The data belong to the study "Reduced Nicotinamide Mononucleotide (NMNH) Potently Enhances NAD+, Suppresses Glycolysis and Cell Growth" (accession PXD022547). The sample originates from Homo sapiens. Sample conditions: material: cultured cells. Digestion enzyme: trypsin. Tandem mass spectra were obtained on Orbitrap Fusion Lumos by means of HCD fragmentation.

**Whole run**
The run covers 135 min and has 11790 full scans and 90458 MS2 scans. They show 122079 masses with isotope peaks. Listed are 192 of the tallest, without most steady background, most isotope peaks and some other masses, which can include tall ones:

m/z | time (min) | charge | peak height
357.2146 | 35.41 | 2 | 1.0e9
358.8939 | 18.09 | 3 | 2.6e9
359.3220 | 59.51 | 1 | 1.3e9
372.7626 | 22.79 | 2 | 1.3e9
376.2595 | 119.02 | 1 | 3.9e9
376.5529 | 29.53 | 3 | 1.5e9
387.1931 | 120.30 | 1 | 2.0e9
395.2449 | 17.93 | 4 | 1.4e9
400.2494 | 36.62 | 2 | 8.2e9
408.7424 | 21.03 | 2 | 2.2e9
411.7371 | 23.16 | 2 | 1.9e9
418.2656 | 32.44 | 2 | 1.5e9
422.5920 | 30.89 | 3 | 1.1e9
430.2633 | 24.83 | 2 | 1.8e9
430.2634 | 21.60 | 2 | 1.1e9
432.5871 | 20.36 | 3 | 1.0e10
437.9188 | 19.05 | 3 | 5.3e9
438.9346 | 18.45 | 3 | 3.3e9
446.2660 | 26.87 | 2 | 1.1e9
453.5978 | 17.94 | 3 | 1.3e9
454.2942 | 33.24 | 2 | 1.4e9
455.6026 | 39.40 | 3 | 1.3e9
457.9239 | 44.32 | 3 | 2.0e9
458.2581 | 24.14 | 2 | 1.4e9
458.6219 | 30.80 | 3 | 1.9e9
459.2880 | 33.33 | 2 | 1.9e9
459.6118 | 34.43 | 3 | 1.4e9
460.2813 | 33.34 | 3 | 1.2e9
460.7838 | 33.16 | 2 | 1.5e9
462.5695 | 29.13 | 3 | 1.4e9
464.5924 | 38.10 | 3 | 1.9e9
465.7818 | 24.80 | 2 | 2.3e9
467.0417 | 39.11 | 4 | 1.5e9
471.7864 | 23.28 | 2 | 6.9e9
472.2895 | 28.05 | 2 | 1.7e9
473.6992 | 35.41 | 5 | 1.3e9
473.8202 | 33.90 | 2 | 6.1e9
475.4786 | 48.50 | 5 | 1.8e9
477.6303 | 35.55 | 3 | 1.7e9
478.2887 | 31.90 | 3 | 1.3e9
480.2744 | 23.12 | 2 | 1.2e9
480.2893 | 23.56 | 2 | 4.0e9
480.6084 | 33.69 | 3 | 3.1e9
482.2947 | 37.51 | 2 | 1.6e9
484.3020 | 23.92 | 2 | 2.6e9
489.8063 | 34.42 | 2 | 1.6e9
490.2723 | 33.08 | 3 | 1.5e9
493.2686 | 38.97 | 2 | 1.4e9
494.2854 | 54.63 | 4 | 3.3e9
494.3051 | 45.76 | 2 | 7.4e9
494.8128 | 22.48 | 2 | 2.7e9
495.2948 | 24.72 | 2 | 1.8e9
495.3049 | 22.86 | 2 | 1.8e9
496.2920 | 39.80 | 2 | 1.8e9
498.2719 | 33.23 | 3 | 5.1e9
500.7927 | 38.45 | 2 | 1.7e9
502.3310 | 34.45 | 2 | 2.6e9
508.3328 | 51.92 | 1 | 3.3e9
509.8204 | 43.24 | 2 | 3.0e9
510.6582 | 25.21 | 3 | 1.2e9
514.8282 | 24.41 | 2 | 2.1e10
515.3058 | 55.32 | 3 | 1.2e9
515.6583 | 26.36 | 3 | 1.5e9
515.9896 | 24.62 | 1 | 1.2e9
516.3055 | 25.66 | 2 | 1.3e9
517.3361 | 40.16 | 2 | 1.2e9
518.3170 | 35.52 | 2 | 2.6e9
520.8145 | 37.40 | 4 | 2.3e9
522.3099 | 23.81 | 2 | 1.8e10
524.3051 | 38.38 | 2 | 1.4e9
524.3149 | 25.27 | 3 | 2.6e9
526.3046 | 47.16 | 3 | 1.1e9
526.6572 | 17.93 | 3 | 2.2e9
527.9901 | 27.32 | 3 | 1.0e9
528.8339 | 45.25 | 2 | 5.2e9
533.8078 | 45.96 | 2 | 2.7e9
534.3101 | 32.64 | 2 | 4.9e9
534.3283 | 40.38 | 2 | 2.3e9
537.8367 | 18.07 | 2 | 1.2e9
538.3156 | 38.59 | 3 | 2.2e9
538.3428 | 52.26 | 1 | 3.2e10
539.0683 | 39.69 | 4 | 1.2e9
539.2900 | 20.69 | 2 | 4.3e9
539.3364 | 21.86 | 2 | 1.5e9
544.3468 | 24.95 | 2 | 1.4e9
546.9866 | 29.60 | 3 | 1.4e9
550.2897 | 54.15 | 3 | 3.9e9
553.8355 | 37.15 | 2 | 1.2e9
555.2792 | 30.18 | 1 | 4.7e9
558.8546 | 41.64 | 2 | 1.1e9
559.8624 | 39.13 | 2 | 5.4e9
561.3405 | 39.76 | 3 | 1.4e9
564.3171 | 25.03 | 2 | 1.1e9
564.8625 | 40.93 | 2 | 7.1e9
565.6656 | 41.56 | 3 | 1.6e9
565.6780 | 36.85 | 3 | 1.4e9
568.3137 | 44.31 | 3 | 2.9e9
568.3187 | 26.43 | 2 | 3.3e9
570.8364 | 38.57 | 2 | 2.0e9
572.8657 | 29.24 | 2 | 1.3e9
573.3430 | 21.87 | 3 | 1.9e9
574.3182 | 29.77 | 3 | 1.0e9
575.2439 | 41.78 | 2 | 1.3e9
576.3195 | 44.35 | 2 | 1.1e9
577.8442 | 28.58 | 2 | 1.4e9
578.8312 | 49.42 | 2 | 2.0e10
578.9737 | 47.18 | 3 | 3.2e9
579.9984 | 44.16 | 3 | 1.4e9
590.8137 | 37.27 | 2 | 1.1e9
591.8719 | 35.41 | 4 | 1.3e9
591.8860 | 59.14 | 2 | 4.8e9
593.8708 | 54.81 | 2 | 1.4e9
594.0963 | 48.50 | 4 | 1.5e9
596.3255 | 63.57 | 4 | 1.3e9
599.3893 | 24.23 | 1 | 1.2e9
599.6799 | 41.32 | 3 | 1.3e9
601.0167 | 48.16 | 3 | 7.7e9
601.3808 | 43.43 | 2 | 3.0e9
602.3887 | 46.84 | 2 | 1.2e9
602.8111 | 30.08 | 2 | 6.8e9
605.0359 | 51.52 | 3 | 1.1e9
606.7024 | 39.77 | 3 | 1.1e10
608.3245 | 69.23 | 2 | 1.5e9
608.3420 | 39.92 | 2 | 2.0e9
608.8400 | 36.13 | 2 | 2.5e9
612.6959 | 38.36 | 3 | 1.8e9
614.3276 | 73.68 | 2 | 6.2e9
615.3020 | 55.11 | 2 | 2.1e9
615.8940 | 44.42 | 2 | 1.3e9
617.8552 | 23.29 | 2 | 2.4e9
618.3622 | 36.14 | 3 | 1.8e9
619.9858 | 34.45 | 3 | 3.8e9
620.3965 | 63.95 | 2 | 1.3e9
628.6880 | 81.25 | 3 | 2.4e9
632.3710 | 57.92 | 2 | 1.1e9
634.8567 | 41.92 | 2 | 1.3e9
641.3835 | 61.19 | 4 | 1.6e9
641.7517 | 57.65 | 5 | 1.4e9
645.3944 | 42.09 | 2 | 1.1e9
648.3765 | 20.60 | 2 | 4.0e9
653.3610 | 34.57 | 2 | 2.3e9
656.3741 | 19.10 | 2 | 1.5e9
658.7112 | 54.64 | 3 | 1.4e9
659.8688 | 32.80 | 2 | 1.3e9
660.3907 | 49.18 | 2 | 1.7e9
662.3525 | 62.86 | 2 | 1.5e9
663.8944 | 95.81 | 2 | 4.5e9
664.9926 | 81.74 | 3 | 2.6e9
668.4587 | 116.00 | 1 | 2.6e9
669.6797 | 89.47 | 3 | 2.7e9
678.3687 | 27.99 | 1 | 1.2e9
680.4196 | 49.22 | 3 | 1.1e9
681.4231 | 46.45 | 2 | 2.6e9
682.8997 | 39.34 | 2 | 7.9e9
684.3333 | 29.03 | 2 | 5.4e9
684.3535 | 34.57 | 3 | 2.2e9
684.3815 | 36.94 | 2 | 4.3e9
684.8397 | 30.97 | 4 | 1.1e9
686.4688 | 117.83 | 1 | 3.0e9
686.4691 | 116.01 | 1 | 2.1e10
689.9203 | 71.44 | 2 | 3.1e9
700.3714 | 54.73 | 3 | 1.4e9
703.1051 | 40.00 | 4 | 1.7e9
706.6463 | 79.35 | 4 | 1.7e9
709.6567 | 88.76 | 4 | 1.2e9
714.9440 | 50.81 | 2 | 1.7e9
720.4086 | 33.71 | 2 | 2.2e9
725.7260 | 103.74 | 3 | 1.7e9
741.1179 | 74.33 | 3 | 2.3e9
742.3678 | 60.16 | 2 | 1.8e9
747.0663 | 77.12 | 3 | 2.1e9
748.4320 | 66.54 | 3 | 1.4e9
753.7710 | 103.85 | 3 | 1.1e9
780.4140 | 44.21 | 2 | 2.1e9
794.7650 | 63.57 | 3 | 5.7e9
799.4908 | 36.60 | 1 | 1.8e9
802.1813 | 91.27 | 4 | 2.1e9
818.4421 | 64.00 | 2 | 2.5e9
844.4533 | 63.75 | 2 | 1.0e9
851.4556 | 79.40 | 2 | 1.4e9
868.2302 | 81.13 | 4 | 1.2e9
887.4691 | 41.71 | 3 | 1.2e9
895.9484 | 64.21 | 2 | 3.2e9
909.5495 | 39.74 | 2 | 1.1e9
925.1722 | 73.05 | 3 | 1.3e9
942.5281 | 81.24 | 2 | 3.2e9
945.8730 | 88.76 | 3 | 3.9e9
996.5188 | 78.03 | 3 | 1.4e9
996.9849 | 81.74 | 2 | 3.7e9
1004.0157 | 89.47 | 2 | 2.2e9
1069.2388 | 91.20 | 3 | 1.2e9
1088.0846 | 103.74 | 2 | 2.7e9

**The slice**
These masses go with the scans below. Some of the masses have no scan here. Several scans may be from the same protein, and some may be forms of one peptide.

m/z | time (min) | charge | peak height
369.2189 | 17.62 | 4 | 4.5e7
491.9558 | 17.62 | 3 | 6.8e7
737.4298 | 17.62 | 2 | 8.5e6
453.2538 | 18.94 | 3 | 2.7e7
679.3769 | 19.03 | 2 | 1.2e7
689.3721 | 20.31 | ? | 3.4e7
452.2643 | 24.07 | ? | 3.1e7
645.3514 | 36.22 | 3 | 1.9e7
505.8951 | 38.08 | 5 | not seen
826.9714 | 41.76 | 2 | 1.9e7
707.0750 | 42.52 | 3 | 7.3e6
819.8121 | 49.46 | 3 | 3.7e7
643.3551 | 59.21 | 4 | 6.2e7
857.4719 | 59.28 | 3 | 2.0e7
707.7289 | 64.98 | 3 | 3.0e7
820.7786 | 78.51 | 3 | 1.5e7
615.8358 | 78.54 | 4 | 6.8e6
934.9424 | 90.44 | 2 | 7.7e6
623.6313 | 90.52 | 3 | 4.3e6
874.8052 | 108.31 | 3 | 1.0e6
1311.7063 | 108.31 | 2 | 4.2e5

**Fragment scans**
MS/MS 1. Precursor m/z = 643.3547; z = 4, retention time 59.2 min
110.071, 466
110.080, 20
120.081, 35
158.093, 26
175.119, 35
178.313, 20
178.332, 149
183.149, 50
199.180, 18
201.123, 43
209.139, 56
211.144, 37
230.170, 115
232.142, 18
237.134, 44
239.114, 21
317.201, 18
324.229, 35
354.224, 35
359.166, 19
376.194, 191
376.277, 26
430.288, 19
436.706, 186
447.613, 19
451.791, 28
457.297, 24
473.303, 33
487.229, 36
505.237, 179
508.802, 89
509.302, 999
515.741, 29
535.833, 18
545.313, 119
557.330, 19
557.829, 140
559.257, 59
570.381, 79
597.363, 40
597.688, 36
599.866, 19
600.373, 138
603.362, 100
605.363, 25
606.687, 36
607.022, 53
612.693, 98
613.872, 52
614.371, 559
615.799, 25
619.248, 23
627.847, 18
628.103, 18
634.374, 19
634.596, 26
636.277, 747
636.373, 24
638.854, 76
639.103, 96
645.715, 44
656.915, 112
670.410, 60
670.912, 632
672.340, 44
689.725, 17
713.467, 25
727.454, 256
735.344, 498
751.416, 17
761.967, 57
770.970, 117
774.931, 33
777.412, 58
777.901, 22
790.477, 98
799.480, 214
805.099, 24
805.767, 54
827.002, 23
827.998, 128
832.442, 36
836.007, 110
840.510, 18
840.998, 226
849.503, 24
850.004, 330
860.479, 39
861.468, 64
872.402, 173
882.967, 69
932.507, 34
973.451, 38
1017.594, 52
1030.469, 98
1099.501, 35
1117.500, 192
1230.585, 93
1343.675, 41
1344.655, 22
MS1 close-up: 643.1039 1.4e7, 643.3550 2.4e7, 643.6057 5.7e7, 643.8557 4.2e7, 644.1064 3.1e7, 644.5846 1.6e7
Possible identities:
* (tmt)-SLDK(tmt)DPLLLSGTHVMEGSGR (99%)
From: Plasma membrane calcium-transporting ATPase 1 (ATP2B1, P20020)
What each peak is:
110.071 → immonium H
158.093 → y1-NH3
175.119 → y1
183.149 → internal PL-CO
201.123 → internal LS
209.139 → internal HV-CO
211.144 → internal PL
230.170 → intact tag
232.142 → y2
237.134 → internal HV
239.114 → internal TH
317.201 → b1
324.229 → internal PLL
359.166 → y4-NH3
376.194 → y4
430.288 → b2
436.706 → y8++
451.791 → b4++
487.229 → y9++
505.237 → y5
509.302 → b5++
515.741 → y10++
545.313 → b3
557.829 → b6++
559.257 → y11++
605.363 → b7-H2O++
612.693 → b13+++
614.371 → b7++
615.799 → y12++
619.248 → y6-NH3
636.277 → y6
638.854 → precursor-H2O++++
639.103 → precursor-NH3++++
645.715 → b14+++
670.912 → b8++
672.340 → y13++
727.454 → b9++
735.344 → y7
751.416 → b17+++
761.967 → b10-H2O++
770.970 → b10++
777.412 → y15++
790.477 → b11-H2O++
799.480 → b11++
840.998 → b12-H2O++
850.004 → b12++
872.402 → y8
973.451 → y9
1017.594 → b5
1030.469 → y10
1099.501 → y11-H2O
1117.500 → y11
1230.585 → y12
1343.675 → y13

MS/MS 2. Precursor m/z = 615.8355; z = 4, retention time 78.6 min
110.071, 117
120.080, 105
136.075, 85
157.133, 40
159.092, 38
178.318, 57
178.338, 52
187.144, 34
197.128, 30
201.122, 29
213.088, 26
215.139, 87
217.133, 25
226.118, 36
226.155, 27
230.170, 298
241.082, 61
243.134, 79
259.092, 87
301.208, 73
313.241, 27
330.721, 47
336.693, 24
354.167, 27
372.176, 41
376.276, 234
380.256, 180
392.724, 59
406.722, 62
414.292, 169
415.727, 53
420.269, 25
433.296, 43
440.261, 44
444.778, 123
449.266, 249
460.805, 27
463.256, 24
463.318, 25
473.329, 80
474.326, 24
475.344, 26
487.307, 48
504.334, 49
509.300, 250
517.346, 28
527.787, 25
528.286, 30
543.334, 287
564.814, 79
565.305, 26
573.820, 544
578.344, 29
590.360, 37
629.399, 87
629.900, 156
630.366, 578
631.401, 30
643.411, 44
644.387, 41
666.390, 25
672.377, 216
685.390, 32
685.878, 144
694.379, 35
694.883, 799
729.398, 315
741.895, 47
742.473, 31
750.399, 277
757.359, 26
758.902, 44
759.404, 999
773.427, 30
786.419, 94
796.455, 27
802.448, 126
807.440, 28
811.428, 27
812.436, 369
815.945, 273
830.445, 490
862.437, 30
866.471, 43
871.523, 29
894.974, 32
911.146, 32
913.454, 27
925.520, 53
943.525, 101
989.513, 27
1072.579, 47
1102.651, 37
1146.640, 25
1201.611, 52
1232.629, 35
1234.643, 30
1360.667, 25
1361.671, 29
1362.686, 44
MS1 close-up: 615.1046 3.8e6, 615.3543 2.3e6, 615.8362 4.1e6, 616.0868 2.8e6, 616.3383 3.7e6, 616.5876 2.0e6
Possible identities:
* (tmt)-AIEEGTLEEIEEEVRQK(tmt) (99%)
From: SWI/SNF-related matrix-associated actin-dependent regulator of chromatin subfamily A member 4 (SMARCA4, P51532)
What each peak is:
187.144 → internal TL-CO
197.128 → internal TL-H2O
215.139 → internal TL
230.170 → intact tag
241.082 → internal EE-H2O
243.134 → internal IE
259.092 → internal EE
301.208 → b1
330.721 → y3++
354.167 → internal IEE-H2O
372.176 → internal IEE
376.276 → y1
380.256 → y4++
414.292 → b2
444.778 → y5++
487.307 → y2-NH3
504.334 → y2
509.300 → y6++
543.334 → b3
564.814 → y7-H2O++
565.305 → y7-NH3++
573.820 → y7++
630.366 → y8++
643.411 → y3-NH3
644.387 → a4
672.377 → b4
685.878 → y9-H2O++
694.883 → y9++
729.398 → b5
742.473 → y4-NH3
750.399 → y10-H2O++
759.404 → y10++
802.448 → a6
807.440 → y11-NH3++
812.436 → b6-H2O
815.945 → y11++
830.445 → b6
866.471 → y12++
871.523 → y5-NH3
894.974 → y13++
925.520 → b7-H2O
943.525 → b7
1072.579 → b8
1146.640 → y7
1201.611 → b9

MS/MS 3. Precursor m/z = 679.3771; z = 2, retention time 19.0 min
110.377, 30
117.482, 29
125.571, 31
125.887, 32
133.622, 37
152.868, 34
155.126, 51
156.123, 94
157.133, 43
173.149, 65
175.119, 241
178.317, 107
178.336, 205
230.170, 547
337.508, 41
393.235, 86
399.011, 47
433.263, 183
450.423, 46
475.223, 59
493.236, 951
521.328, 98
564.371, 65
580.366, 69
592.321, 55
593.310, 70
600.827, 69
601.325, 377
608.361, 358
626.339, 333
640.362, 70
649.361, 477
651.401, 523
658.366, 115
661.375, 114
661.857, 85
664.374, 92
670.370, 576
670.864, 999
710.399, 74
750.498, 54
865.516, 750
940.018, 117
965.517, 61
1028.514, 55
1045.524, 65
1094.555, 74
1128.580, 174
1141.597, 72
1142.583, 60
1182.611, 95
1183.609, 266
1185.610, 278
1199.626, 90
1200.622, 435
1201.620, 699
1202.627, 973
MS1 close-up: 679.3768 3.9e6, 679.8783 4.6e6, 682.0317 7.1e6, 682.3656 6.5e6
Possible identities:
* (tmt)-YK(tmt)DSSSGR (85%)
From: SWI/SNF-related matrix-associated actin-dependent regulator of chromatin subfamily A member 4 (SMARCA4, P51532)
What each peak is:
175.119 → y1
230.170 → intact tag
393.235 → b1
475.223 → y5-H2O
493.236 → y5
592.321 → b7++
670.370 → precursor-H2O++
670.864 → precursor-NH3++
865.516 → b3
965.517 → y7

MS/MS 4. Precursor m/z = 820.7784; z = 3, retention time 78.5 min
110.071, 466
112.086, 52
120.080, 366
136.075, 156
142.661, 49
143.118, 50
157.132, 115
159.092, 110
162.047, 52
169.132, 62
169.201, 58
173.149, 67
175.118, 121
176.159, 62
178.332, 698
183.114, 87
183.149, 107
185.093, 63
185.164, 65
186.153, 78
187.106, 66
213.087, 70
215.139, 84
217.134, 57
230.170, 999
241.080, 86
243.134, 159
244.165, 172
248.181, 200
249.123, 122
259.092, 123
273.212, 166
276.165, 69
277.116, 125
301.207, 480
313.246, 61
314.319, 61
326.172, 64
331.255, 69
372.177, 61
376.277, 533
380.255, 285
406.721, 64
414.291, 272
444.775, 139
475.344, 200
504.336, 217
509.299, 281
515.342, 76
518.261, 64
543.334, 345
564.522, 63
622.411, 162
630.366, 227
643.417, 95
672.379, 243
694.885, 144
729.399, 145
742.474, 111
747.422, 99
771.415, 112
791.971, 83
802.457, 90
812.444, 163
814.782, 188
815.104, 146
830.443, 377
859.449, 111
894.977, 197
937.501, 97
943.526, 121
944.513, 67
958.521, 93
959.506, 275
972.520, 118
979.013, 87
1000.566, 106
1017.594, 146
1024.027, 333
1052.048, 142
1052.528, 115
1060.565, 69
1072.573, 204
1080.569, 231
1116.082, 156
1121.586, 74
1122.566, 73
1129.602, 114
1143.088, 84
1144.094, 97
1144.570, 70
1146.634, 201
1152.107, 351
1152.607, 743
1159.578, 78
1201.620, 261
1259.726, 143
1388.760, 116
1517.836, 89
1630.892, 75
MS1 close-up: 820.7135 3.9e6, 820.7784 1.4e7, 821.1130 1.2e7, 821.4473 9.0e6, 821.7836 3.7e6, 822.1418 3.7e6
Same neutral mass as scan 2, at another charge and at about the same time. Recurring here: scan 2's y2, y4++, y5++, y6++, y7, y8++, y9++ and y13++.
Possible identities:
* (tmt)-AIEEGTLEEIEEEVRQK(tmt) (99%)
From: SWI/SNF-related matrix-associated actin-dependent regulator of chromatin subfamily A member 4 (SMARCA4, P51532)
What each peak is:
112.086 → immonium R-NH3
215.139 → internal TL
230.170 → intact tag
241.080 → internal EE-H2O
243.134 → internal IE
259.092 → internal EE
273.212 → a1
301.207 → b1
372.177 → internal IEE
376.277 → y1
380.255 → y4++
414.291 → b2
444.775 → y5++
504.336 → y2
509.299 → y6++
515.342 → a3
543.334 → b3
630.366 → y8++
643.417 → y3-NH3
672.379 → b4
694.885 → y9++
729.399 → b5
742.474 → y4-NH3
802.457 → a6
812.444 → b6-H2O
814.782 → precursor-H2O+++
815.104 → precursor-NH3+++
830.443 → b6
894.977 → y13++
943.526 → b7
959.506 → y14++
979.013 → b15++
1000.566 → y6-NH3
1017.594 → y6
1024.027 → y15++
1072.573 → b8
1080.569 → y16++
1129.602 → y7-NH3
1146.634 → y7
1201.620 → b9
1259.726 → y8
1388.760 → y9
1630.892 → y11

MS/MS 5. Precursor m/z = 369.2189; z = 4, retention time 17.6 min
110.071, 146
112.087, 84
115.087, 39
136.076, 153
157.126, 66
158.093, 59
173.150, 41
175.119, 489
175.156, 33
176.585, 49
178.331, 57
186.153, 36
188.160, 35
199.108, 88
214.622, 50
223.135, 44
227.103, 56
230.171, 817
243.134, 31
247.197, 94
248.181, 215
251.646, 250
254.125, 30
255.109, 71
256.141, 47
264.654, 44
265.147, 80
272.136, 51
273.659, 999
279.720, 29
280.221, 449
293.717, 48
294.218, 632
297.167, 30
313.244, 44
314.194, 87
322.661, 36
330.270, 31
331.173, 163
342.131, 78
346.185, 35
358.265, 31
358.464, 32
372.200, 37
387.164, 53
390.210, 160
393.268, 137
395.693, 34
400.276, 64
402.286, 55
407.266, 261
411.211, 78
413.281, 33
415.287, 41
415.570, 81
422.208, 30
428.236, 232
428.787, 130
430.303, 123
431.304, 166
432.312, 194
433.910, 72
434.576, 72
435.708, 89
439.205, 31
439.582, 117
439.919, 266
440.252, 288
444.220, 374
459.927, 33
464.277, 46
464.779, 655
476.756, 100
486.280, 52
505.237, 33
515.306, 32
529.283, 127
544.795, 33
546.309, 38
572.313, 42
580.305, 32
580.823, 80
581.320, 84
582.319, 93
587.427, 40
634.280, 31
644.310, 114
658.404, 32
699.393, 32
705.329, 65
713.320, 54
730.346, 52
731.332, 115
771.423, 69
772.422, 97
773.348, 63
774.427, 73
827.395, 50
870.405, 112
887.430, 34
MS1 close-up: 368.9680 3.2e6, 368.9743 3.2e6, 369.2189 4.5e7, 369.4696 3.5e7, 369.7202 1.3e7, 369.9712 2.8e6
Possible identities:
* (tmt)-K(tmt)PEDTNRR (99%)
From: Scaffold protein ILK (ILK, Q13418)
What each peak is:
112.087 → immonium R-NH3
158.093 → y1-NH3
175.119 → y1
199.108 → internal PE-CO
214.622 → y3-NH3++
223.135 → y3++
227.103 → internal PE
230.171 → intact tag
264.654 → y4-H2O++
265.147 → y4-NH3++
273.659 → y4++
294.218 → b1++
314.194 → y2-NH3
322.661 → y5-NH3++
331.173 → y5++
342.131 → internal PED
372.200 → internal TNR
395.693 → y6++
407.266 → b3++
428.236 → y3-NH3
435.708 → y7-NH3++
444.220 → y7++
464.779 → b4++
515.306 → b5++
529.283 → y4-NH3
546.309 → y4
587.427 → b1
644.310 → y5-NH3
713.320 → internal PEDTNR
773.348 → y6-NH3
870.405 → y7-NH3
887.430 → y7

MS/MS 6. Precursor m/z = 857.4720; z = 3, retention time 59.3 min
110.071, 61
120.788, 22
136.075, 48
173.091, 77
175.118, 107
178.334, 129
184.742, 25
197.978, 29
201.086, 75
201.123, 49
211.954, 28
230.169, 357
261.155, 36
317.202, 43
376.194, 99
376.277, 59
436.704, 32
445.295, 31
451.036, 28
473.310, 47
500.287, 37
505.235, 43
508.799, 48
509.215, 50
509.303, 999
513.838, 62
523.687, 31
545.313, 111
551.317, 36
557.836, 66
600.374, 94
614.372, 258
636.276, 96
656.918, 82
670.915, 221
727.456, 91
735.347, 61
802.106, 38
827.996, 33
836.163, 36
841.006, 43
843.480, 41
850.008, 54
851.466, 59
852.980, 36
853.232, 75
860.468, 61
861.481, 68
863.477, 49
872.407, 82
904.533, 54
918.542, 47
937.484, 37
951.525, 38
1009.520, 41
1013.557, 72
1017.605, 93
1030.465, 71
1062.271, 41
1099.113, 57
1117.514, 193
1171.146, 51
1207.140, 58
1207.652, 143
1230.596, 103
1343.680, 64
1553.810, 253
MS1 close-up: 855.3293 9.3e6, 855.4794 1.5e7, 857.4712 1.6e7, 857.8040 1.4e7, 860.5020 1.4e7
The same neutral mass as scan 1, at another charge and at about the same time. The peaks in common include scan 1's y6, y7, y8, y8++, y10, y11, y12 and y13.
Possible identities:
* (tmt)-SLDK(tmt)DPLLLSGTHVMEGSGR (99%)
From: Plasma membrane calcium-transporting ATPase 1 (ATP2B1, P20020)
What each peak is:
110.071 → immonium H
175.118 → y1
201.123 → internal LS
230.169 → intact tag
317.202 → b1
376.194 → y4
436.704 → y8++
505.235 → y5
509.303 → b5++
545.313 → b3
557.836 → b6++
614.372 → b7++
636.276 → y6
670.915 → b8++
727.456 → b9++
735.347 → y7
841.006 → b12-H2O++
850.008 → b12++
851.466 → precursor-H2O+++
872.407 → y8
918.542 → b13++
1013.557 → y17++
1017.605 → b5
1030.465 → y10
1117.514 → y11
1230.596 → y12
1343.680 → y13
1553.810 → y15

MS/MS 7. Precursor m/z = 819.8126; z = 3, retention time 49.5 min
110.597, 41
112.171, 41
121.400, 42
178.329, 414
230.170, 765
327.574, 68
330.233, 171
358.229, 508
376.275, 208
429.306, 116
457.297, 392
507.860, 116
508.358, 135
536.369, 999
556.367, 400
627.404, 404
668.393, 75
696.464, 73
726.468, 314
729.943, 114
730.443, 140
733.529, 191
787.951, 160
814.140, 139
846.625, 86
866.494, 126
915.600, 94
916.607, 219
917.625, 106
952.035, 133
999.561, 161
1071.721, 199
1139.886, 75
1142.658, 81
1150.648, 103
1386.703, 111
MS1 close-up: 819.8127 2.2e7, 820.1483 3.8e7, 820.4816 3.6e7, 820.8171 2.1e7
Possible identities:
* (tmt)-QVVAVTGDGTNDGPALK(tmt)K(tmt) (99%)
From: Plasma membrane calcium-transporting ATPase 1 (ATP2B1, P20020) (or a close relative)
What each peak is:
230.170 → intact tag
330.233 → a1
358.229 → b1
376.275 → y1
429.306 → a2
457.297 → b2
507.860 → y5++
508.358 → y5++ isotope
536.369 → y6++
556.367 → b3
627.404 → b4
726.468 → b5
729.943 → y10++
730.443 → y10++ isotope
733.529 → y2
814.140 → precursor-NH3+++
846.625 → y3
866.494 → y13++
999.561 → b8
1071.721 → y6
1386.703 → b12

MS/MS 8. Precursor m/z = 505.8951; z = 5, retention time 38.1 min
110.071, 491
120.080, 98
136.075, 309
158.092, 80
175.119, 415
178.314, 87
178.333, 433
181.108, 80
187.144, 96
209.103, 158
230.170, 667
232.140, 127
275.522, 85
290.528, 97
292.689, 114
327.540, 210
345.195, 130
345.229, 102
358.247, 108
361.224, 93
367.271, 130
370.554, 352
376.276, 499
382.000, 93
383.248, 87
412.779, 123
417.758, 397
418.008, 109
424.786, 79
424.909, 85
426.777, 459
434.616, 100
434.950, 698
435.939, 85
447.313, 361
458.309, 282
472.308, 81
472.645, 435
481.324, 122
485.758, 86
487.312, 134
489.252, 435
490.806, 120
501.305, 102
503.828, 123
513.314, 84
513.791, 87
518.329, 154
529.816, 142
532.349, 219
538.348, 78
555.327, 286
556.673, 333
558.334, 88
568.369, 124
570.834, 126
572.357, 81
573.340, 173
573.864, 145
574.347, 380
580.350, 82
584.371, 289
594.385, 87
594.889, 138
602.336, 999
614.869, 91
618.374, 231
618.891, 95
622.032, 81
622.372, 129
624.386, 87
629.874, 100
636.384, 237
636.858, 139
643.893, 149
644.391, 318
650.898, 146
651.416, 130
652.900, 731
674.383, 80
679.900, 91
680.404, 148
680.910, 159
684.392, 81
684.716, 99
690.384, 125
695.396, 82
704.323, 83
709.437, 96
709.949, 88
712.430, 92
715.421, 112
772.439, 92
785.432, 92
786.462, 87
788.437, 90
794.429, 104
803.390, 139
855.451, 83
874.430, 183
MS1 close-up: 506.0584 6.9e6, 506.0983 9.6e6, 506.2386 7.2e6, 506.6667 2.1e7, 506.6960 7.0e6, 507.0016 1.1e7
Possible identities:
* (tmt)-QK(tmt)HQEYLN(deam)SILQHAK(tmt) (95%)
From: SWI/SNF-related matrix-associated actin-dependent regulator of chromatin subfamily A member 4 (SMARCA4, P51532) (or a close relative)
What each peak is:
110.071 → immonium H
136.075 → immonium Y
230.170 → intact tag
292.689 → y3++
327.540 → b4+++
358.247 → b2++
370.554 → b5+++
376.276 → y1
424.909 → b6+++
426.777 → b3++
447.313 → y2
490.806 → b4++
513.314 → y7++
555.327 → b5++
570.834 → y8++
584.371 → y3
618.374 → y9-H2O++
636.858 → b6++
684.392 → b7-H2O++
712.430 → y4
785.432 → b9-H2O++
794.429 → b9++

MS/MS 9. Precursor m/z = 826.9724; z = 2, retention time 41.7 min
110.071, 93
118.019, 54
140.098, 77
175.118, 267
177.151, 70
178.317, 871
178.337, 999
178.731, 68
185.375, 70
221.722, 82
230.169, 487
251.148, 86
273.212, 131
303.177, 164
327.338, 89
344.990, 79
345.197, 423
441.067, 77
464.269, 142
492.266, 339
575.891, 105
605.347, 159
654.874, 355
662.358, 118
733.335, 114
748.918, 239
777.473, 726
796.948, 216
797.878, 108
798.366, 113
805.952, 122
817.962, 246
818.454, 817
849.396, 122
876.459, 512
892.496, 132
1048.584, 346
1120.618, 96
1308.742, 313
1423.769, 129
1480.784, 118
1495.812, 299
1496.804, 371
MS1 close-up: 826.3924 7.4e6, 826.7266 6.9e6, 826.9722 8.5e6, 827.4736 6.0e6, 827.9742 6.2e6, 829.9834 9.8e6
Possible identities:
* (tmt)-DFIGVDSTGK(tmt)R (99%)
From: Translation initiation factor eIF2B subunit gamma (EIF2B3, Q9NR50)
What each peak is:
175.118 → y1
230.169 → intact tag
345.197 → b1
464.269 → a2
492.266 → b2
605.347 → b3
654.874 → y10++
662.358 → b4
777.473 → y5
817.962 → precursor-H2O++
818.454 → precursor-NH3++
876.459 → b6
892.496 → y6
1048.584 → y8
1308.742 → y10

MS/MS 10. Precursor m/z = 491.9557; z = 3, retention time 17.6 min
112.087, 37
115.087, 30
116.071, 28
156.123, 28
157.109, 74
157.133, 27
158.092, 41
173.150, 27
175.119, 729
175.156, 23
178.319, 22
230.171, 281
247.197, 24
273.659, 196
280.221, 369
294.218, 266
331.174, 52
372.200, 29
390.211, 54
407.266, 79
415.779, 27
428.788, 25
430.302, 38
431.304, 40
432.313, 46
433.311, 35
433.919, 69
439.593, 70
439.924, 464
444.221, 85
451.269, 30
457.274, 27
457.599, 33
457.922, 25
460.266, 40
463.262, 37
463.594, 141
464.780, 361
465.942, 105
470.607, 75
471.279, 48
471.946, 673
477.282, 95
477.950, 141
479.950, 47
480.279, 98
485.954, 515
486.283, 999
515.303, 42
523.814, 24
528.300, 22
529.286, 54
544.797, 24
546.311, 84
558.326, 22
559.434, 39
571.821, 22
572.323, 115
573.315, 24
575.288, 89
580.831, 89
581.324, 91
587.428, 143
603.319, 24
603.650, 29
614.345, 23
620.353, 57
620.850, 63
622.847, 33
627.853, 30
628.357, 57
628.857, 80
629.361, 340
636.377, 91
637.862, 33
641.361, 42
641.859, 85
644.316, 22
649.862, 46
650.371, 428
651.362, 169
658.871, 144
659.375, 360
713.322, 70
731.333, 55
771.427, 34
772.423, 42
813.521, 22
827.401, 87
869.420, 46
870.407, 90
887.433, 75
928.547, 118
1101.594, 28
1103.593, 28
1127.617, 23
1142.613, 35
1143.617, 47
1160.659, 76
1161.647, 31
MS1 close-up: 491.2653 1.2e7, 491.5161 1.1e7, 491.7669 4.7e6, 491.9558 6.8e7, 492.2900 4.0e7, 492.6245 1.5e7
Same neutral mass as scan 5, in a different charge state and at about the same time. The peaks in common include that scan's b4++, b5++, y1, y4, y4++, y5++, y7 and y7++.
Possible identities:
* (tmt)-K(tmt)PEDTNRR (99%)
From: Scaffold protein ILK (ILK, Q13418)
What each peak is:
112.087 → immonium R-NH3
157.109 → y1-H2O
158.092 → y1-NH3
175.119 → y1
230.171 → intact tag
273.659 → y4++
294.218 → b1++
331.174 → y5++
372.200 → internal TNR
407.266 → b3++
444.221 → y7++
464.780 → b4++
485.954 → precursor-H2O+++
486.283 → precursor-NH3+++
515.303 → b5++
528.300 → y4-H2O
529.286 → y4-NH3
546.311 → y4
559.434 → a1
572.323 → b6++
587.428 → b1
641.859 → b7-NH3++
644.316 → y5-NH3
650.371 → b7++
713.322 → internal PEDTNR
813.521 → b3
869.420 → y7-H2O
870.407 → y7-NH3
887.433 → y7
928.547 → b4

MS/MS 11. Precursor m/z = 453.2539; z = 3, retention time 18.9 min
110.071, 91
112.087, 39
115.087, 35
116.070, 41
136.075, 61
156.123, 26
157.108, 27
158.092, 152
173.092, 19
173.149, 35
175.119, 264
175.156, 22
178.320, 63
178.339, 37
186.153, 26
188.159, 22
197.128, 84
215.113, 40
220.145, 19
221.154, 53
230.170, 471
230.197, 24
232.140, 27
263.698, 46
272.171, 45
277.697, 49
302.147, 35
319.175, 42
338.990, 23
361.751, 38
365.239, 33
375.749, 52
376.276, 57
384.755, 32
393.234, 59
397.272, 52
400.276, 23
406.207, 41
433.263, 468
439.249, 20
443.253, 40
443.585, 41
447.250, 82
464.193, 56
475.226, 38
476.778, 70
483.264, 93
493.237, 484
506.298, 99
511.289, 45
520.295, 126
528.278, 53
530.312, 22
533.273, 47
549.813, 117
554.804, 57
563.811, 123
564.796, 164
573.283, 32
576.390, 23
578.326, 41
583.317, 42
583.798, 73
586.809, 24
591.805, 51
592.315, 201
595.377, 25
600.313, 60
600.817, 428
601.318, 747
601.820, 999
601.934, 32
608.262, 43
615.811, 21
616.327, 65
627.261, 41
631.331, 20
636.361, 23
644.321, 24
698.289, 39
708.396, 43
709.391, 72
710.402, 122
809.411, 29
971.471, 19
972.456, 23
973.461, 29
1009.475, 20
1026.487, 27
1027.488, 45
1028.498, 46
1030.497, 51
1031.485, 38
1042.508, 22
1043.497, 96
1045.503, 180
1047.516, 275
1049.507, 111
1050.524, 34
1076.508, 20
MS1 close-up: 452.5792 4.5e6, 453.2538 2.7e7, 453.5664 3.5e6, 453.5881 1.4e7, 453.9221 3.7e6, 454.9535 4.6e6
Same neutral mass as scan 3, in a different charge state and at about the same time. The peaks in common include that scan's b1, y1 and y5.
Possible identities:
* (tmt)-YK(tmt)DSSSGR (99%)
From: SWI/SNF-related matrix-associated actin-dependent regulator of chromatin subfamily A member 4 (SMARCA4, P51532)
What each peak is:
112.087 → immonium R-NH3
136.075 → immonium Y
157.108 → y1-H2O
158.092 → y1-NH3
175.119 → y1
215.113 → y2-NH3
230.170 → intact tag
232.140 → y2
302.147 → y3-NH3
319.175 → y3
365.239 → a1
375.749 → b2++
393.234 → b1
406.207 → y4
433.263 → b3++
447.250 → precursor-H2O+++
475.226 → y5-H2O
476.778 → b4++
483.264 → y7++
493.237 → y5
511.289 → b5-H2O++
520.295 → b5++
554.804 → b6-H2O++
563.811 → b6++
583.317 → b7-H2O++
608.262 → y6

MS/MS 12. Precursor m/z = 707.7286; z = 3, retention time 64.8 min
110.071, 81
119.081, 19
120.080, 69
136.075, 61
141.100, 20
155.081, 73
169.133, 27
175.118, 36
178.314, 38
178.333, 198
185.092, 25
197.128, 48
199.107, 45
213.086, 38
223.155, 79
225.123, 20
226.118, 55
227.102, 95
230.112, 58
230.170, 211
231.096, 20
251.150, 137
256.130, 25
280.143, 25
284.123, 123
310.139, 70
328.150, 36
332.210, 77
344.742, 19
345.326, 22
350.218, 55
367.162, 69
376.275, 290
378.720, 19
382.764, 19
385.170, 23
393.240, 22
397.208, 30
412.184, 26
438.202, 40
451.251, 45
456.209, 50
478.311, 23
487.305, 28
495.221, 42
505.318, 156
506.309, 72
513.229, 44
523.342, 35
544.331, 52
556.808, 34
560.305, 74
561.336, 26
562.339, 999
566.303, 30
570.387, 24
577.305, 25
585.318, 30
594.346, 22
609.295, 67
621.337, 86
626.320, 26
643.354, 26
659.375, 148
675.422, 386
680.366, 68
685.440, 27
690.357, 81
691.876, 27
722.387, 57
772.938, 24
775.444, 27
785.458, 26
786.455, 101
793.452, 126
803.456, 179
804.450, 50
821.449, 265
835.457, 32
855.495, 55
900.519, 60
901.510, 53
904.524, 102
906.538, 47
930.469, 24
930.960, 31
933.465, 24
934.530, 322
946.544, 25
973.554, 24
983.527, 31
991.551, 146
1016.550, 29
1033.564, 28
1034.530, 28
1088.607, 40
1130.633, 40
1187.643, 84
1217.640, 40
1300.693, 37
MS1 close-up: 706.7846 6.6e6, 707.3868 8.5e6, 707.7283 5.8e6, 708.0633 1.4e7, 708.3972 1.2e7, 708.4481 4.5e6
Possible identities:
* HLVGVDSLIGPETQIGEK(tmt) (99%)
From: Translation initiation factor eIF2B subunit gamma (EIF2B3, Q9NR50)
What each peak is:
110.071 → immonium H
155.081 → internal GP
199.107 → internal PE-CO
213.086 → internal ET-H2O
223.155 → a2
227.102 → internal PE
230.112 → internal TQ
230.170 → intact tag
231.096 → internal ET
251.150 → b2
284.123 → internal GPE
310.139 → internal PET-H2O
328.150 → internal PET
332.210 → b3-H2O
350.218 → b3
376.275 → y1
385.170 → internal GPET
393.240 → y5-H2O++
397.208 → internal IGPE
456.209 → internal PETQ
478.311 → a5
487.305 → y2-H2O
505.318 → y2
506.309 → b5
544.331 → y3-H2O
556.808 → y8-H2O++
562.339 → y3
585.318 → y9-H2O++
621.337 → b6
675.422 → y4
690.357 → b7-H2O
786.455 → y5-NH3
793.452 → a8
821.449 → b8
904.524 → y6
906.538 → a9
934.530 → b9
973.554 → b10-H2O
991.551 → b10
1016.550 → y7-NH3
1033.564 → y7
1088.607 → b11
1130.633 → y8
1187.643 → y9
1217.640 → b12
1300.693 → b13-H2O

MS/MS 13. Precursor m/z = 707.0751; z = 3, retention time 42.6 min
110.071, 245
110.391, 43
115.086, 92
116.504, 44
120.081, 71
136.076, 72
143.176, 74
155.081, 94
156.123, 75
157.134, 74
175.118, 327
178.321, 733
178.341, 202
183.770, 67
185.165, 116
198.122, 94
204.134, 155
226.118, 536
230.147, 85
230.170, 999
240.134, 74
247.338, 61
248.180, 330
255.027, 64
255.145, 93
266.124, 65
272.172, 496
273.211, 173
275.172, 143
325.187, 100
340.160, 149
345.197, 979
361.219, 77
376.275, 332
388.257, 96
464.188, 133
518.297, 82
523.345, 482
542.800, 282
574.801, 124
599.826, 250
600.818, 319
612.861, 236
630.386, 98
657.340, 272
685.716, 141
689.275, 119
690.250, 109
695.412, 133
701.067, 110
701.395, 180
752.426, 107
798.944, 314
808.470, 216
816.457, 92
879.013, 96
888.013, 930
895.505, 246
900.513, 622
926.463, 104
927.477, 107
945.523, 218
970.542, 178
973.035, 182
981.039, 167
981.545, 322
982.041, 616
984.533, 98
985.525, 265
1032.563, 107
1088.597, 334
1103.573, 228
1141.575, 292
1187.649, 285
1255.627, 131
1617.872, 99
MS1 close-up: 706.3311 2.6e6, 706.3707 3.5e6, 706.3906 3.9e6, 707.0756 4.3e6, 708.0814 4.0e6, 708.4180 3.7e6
Possible identities:
* (tmt)-N(deam)GTLNK(tmt)HSGIDFK(tmt) (99%)
From: Scaffold protein ILK (ILK, Q13418)
What each peak is:
110.071 → immonium H
120.081 → immonium F
230.170 → intact tag
345.197 → b1
376.275 → y1
523.345 → y2
612.861 → b7++
695.412 → y8++
701.067 → precursor-H2O+++
701.395 → precursor-NH3+++
752.426 → y9++
798.944 → b11++
808.470 → y5
879.013 → y12-H2O++
888.013 → y12++
895.505 → y6
1032.563 → y7

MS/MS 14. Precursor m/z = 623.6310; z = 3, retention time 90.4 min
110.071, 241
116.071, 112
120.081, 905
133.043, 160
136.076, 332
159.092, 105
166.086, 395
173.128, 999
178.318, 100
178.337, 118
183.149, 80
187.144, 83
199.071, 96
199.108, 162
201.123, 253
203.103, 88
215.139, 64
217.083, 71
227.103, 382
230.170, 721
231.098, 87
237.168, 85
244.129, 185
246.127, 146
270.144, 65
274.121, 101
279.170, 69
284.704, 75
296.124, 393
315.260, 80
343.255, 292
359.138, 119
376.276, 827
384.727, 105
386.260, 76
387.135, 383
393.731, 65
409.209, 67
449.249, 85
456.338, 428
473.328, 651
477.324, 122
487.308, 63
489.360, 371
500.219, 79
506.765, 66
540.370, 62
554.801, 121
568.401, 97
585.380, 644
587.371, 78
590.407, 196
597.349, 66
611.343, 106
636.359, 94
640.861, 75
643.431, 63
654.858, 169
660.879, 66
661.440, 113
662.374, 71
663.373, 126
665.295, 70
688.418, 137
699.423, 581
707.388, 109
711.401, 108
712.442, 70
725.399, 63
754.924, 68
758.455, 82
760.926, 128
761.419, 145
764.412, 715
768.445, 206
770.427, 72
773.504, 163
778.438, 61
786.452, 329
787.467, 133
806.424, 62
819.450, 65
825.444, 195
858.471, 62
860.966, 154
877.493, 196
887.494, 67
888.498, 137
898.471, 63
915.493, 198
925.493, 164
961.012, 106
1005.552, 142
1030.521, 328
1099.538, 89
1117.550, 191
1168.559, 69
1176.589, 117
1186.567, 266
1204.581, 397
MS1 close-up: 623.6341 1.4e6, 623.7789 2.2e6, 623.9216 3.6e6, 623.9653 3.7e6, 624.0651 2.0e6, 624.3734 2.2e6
Possible identities:
* (tmt)-ILENSEDSSPEC(cam)LF (99%)
From: Lymphoid-specific helicase (HELLS, Q9NRZ9)
What each peak is:
120.081 → immonium F
133.043 → immonium C(cam)
166.086 → y1
230.170 → intact tag
279.170 → y2
315.260 → a1
343.255 → b1
387.135 → internal PEC(cam)
456.338 → b2
500.219 → internal PEC(cam)L
585.380 → b3
665.295 → y5
699.423 → b4
758.455 → a5
768.445 → b5-H2O
786.452 → b5
898.471 → b6-NH3
915.493 → b6
1030.521 → b7
1099.538 → b8-H2O
1117.550 → b8
1176.589 → a9
1186.567 → b9-H2O
1204.581 → b9

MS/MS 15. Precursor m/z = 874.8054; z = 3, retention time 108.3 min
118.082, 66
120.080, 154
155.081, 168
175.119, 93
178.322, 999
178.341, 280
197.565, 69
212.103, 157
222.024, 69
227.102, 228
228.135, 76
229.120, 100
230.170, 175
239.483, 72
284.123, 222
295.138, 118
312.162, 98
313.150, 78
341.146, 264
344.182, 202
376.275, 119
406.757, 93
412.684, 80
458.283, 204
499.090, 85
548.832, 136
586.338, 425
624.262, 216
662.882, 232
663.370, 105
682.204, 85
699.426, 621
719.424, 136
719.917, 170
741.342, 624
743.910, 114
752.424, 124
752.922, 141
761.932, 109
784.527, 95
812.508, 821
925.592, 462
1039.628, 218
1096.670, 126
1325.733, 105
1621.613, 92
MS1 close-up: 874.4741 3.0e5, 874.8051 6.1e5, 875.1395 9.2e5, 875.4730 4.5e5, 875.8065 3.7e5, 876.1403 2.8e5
Possible identities:
* (tmt)-LDQILLNGNNITMLVPGGEGPEV (90%)
From: U6 snRNA-associated Sm-like protein LSm5 (LSM5, Q9Y4Y9)
What each peak is:
155.081 → internal PG
212.103 → internal PGG
227.102 → internal PE
228.135 → internal LN
229.120 → y2-H2O
230.170 → intact tag
284.123 → internal EGP
341.146 → internal PGGE
344.182 → y3
458.283 → b2
586.338 → b3
699.426 → b4
741.342 → y8
812.508 → b5
925.592 → b6
1039.628 → b7
1096.670 → b8

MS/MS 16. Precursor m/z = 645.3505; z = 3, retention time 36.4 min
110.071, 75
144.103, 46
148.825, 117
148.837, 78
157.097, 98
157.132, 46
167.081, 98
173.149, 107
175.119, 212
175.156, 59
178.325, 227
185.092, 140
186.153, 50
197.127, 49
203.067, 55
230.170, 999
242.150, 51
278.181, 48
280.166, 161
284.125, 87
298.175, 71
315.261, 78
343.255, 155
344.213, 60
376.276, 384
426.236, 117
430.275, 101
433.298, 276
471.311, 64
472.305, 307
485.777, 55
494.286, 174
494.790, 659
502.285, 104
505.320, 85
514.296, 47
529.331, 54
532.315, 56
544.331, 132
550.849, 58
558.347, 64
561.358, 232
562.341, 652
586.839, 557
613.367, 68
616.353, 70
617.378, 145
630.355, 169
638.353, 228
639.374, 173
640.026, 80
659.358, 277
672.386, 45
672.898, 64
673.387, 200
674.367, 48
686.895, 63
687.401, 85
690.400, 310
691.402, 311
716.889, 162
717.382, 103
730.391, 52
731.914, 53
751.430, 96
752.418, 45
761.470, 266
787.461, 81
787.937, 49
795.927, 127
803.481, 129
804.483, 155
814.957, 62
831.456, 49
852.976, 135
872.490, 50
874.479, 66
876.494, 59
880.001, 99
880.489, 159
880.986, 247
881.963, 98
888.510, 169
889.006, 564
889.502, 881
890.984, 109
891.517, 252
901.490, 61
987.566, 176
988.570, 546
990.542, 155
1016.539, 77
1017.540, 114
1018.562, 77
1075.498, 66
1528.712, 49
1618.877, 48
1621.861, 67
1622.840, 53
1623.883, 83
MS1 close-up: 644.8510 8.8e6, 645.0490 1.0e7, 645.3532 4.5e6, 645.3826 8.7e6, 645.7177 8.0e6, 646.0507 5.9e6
Possible identities:
* (tmt)-NSIDASEEK(tmt)PVMR (99%)
From: Lymphoid-specific helicase (HELLS, Q9NRZ9)
What each peak is:
175.119 → y1
230.170 → intact tag
344.213 → b1
430.275 → y5++
494.790 → y6++
502.285 → y4
544.331 → b3
638.353 → y9++
659.358 → b4
716.889 → b9++
730.391 → b5
752.418 → y11++
795.927 → y12++
814.957 → b11++
988.570 → y6
1075.498 → b8

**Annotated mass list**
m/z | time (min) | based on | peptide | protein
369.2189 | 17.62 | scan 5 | (tmt)-K(tmt)PEDTNRR | ILK
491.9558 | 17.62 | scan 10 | (tmt)-K(tmt)PEDTNRR | ILK
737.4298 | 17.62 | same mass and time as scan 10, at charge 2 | (tmt)-K(tmt)PEDTNRR | ILK
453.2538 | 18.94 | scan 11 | (tmt)-YK(tmt)DSSSGR | SMARCA4
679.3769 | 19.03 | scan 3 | (tmt)-YK(tmt)DSSSGR | SMARCA4
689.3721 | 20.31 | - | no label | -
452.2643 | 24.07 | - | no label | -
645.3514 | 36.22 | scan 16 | (tmt)-NSIDASEEK(tmt)PVMR | HELLS
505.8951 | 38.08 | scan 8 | (tmt)-QK(tmt)HQEYLN(deam)SILQHAK(tmt) | SMARCA4 (or a close relative)
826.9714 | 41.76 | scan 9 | (tmt)-DFIGVDSTGK(tmt)R | EIF2B3
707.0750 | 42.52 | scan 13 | (tmt)-N(deam)GTLNK(tmt)HSGIDFK(tmt) | ILK
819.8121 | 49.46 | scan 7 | (tmt)-QVVAVTGDGTNDGPALK(tmt)K(tmt) | ATP2B1 (or a close relative)
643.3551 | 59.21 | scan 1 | (tmt)-SLDK(tmt)DPLLLSGTHVMEGSGR | ATP2B1
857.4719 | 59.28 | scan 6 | (tmt)-SLDK(tmt)DPLLLSGTHVMEGSGR | ATP2B1
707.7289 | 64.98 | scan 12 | HLVGVDSLIGPETQIGEK(tmt) | EIF2B3
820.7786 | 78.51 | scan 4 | (tmt)-AIEEGTLEEIEEEVRQK(tmt) | SMARCA4
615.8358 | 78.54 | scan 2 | (tmt)-AIEEGTLEEIEEEVRQK(tmt) | SMARCA4
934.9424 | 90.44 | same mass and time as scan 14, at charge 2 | (tmt)-ILENSEDSSPEC(cam)LF | HELLS
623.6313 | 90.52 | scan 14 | (tmt)-ILENSEDSSPEC(cam)LF | HELLS
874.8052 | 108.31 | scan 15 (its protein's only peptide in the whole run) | (tmt)-LDQILLNGNNITMLVPGGEGPEV | LSM5 (rests on one peptide)
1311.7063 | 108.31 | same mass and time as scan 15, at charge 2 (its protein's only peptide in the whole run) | (tmt)-LDQILLNGNNITMLVPGGEGPEV | LSM5 (rests on one peptide)

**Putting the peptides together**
- Scans 1, 6 and 7: 2 peptides of Plasma membrane calcium-transporting ATPase 1 (ATP2B1, P20020). These scans cover residues 253-272 and 790-807 of its 1220 residues. 1 of the peptides could also come from a close relative.
- Scans 2, 3, 4, 8 and 11: 3 peptides of SWI/SNF-related matrix-associated actin-dependent regulator of chromatin subfamily A member 4 (SMARCA4, P51532). These scans cover residues 470-484, 1391-1407 and 1472-1479 of its 1647 residues. 1 of the peptides could also come from a close relative.
- Scans 5, 10 and 13: 2 peptides of Scaffold protein ILK (ILK, Q13418). These scans cover residues 179-191 and 364-371 of its 452 residues.
- Scans 9 and 12: 2 peptides of Translation initiation factor eIF2B subunit gamma (EIF2B3, Q9NR50). These scans cover residues 156-166 and 350-367 of its 452 residues.
- Scans 14 and 16: 2 peptides of Lymphoid-specific helicase (HELLS, Q9NRZ9). These scans cover residues 114-126 and 825-838 of its 838 residues.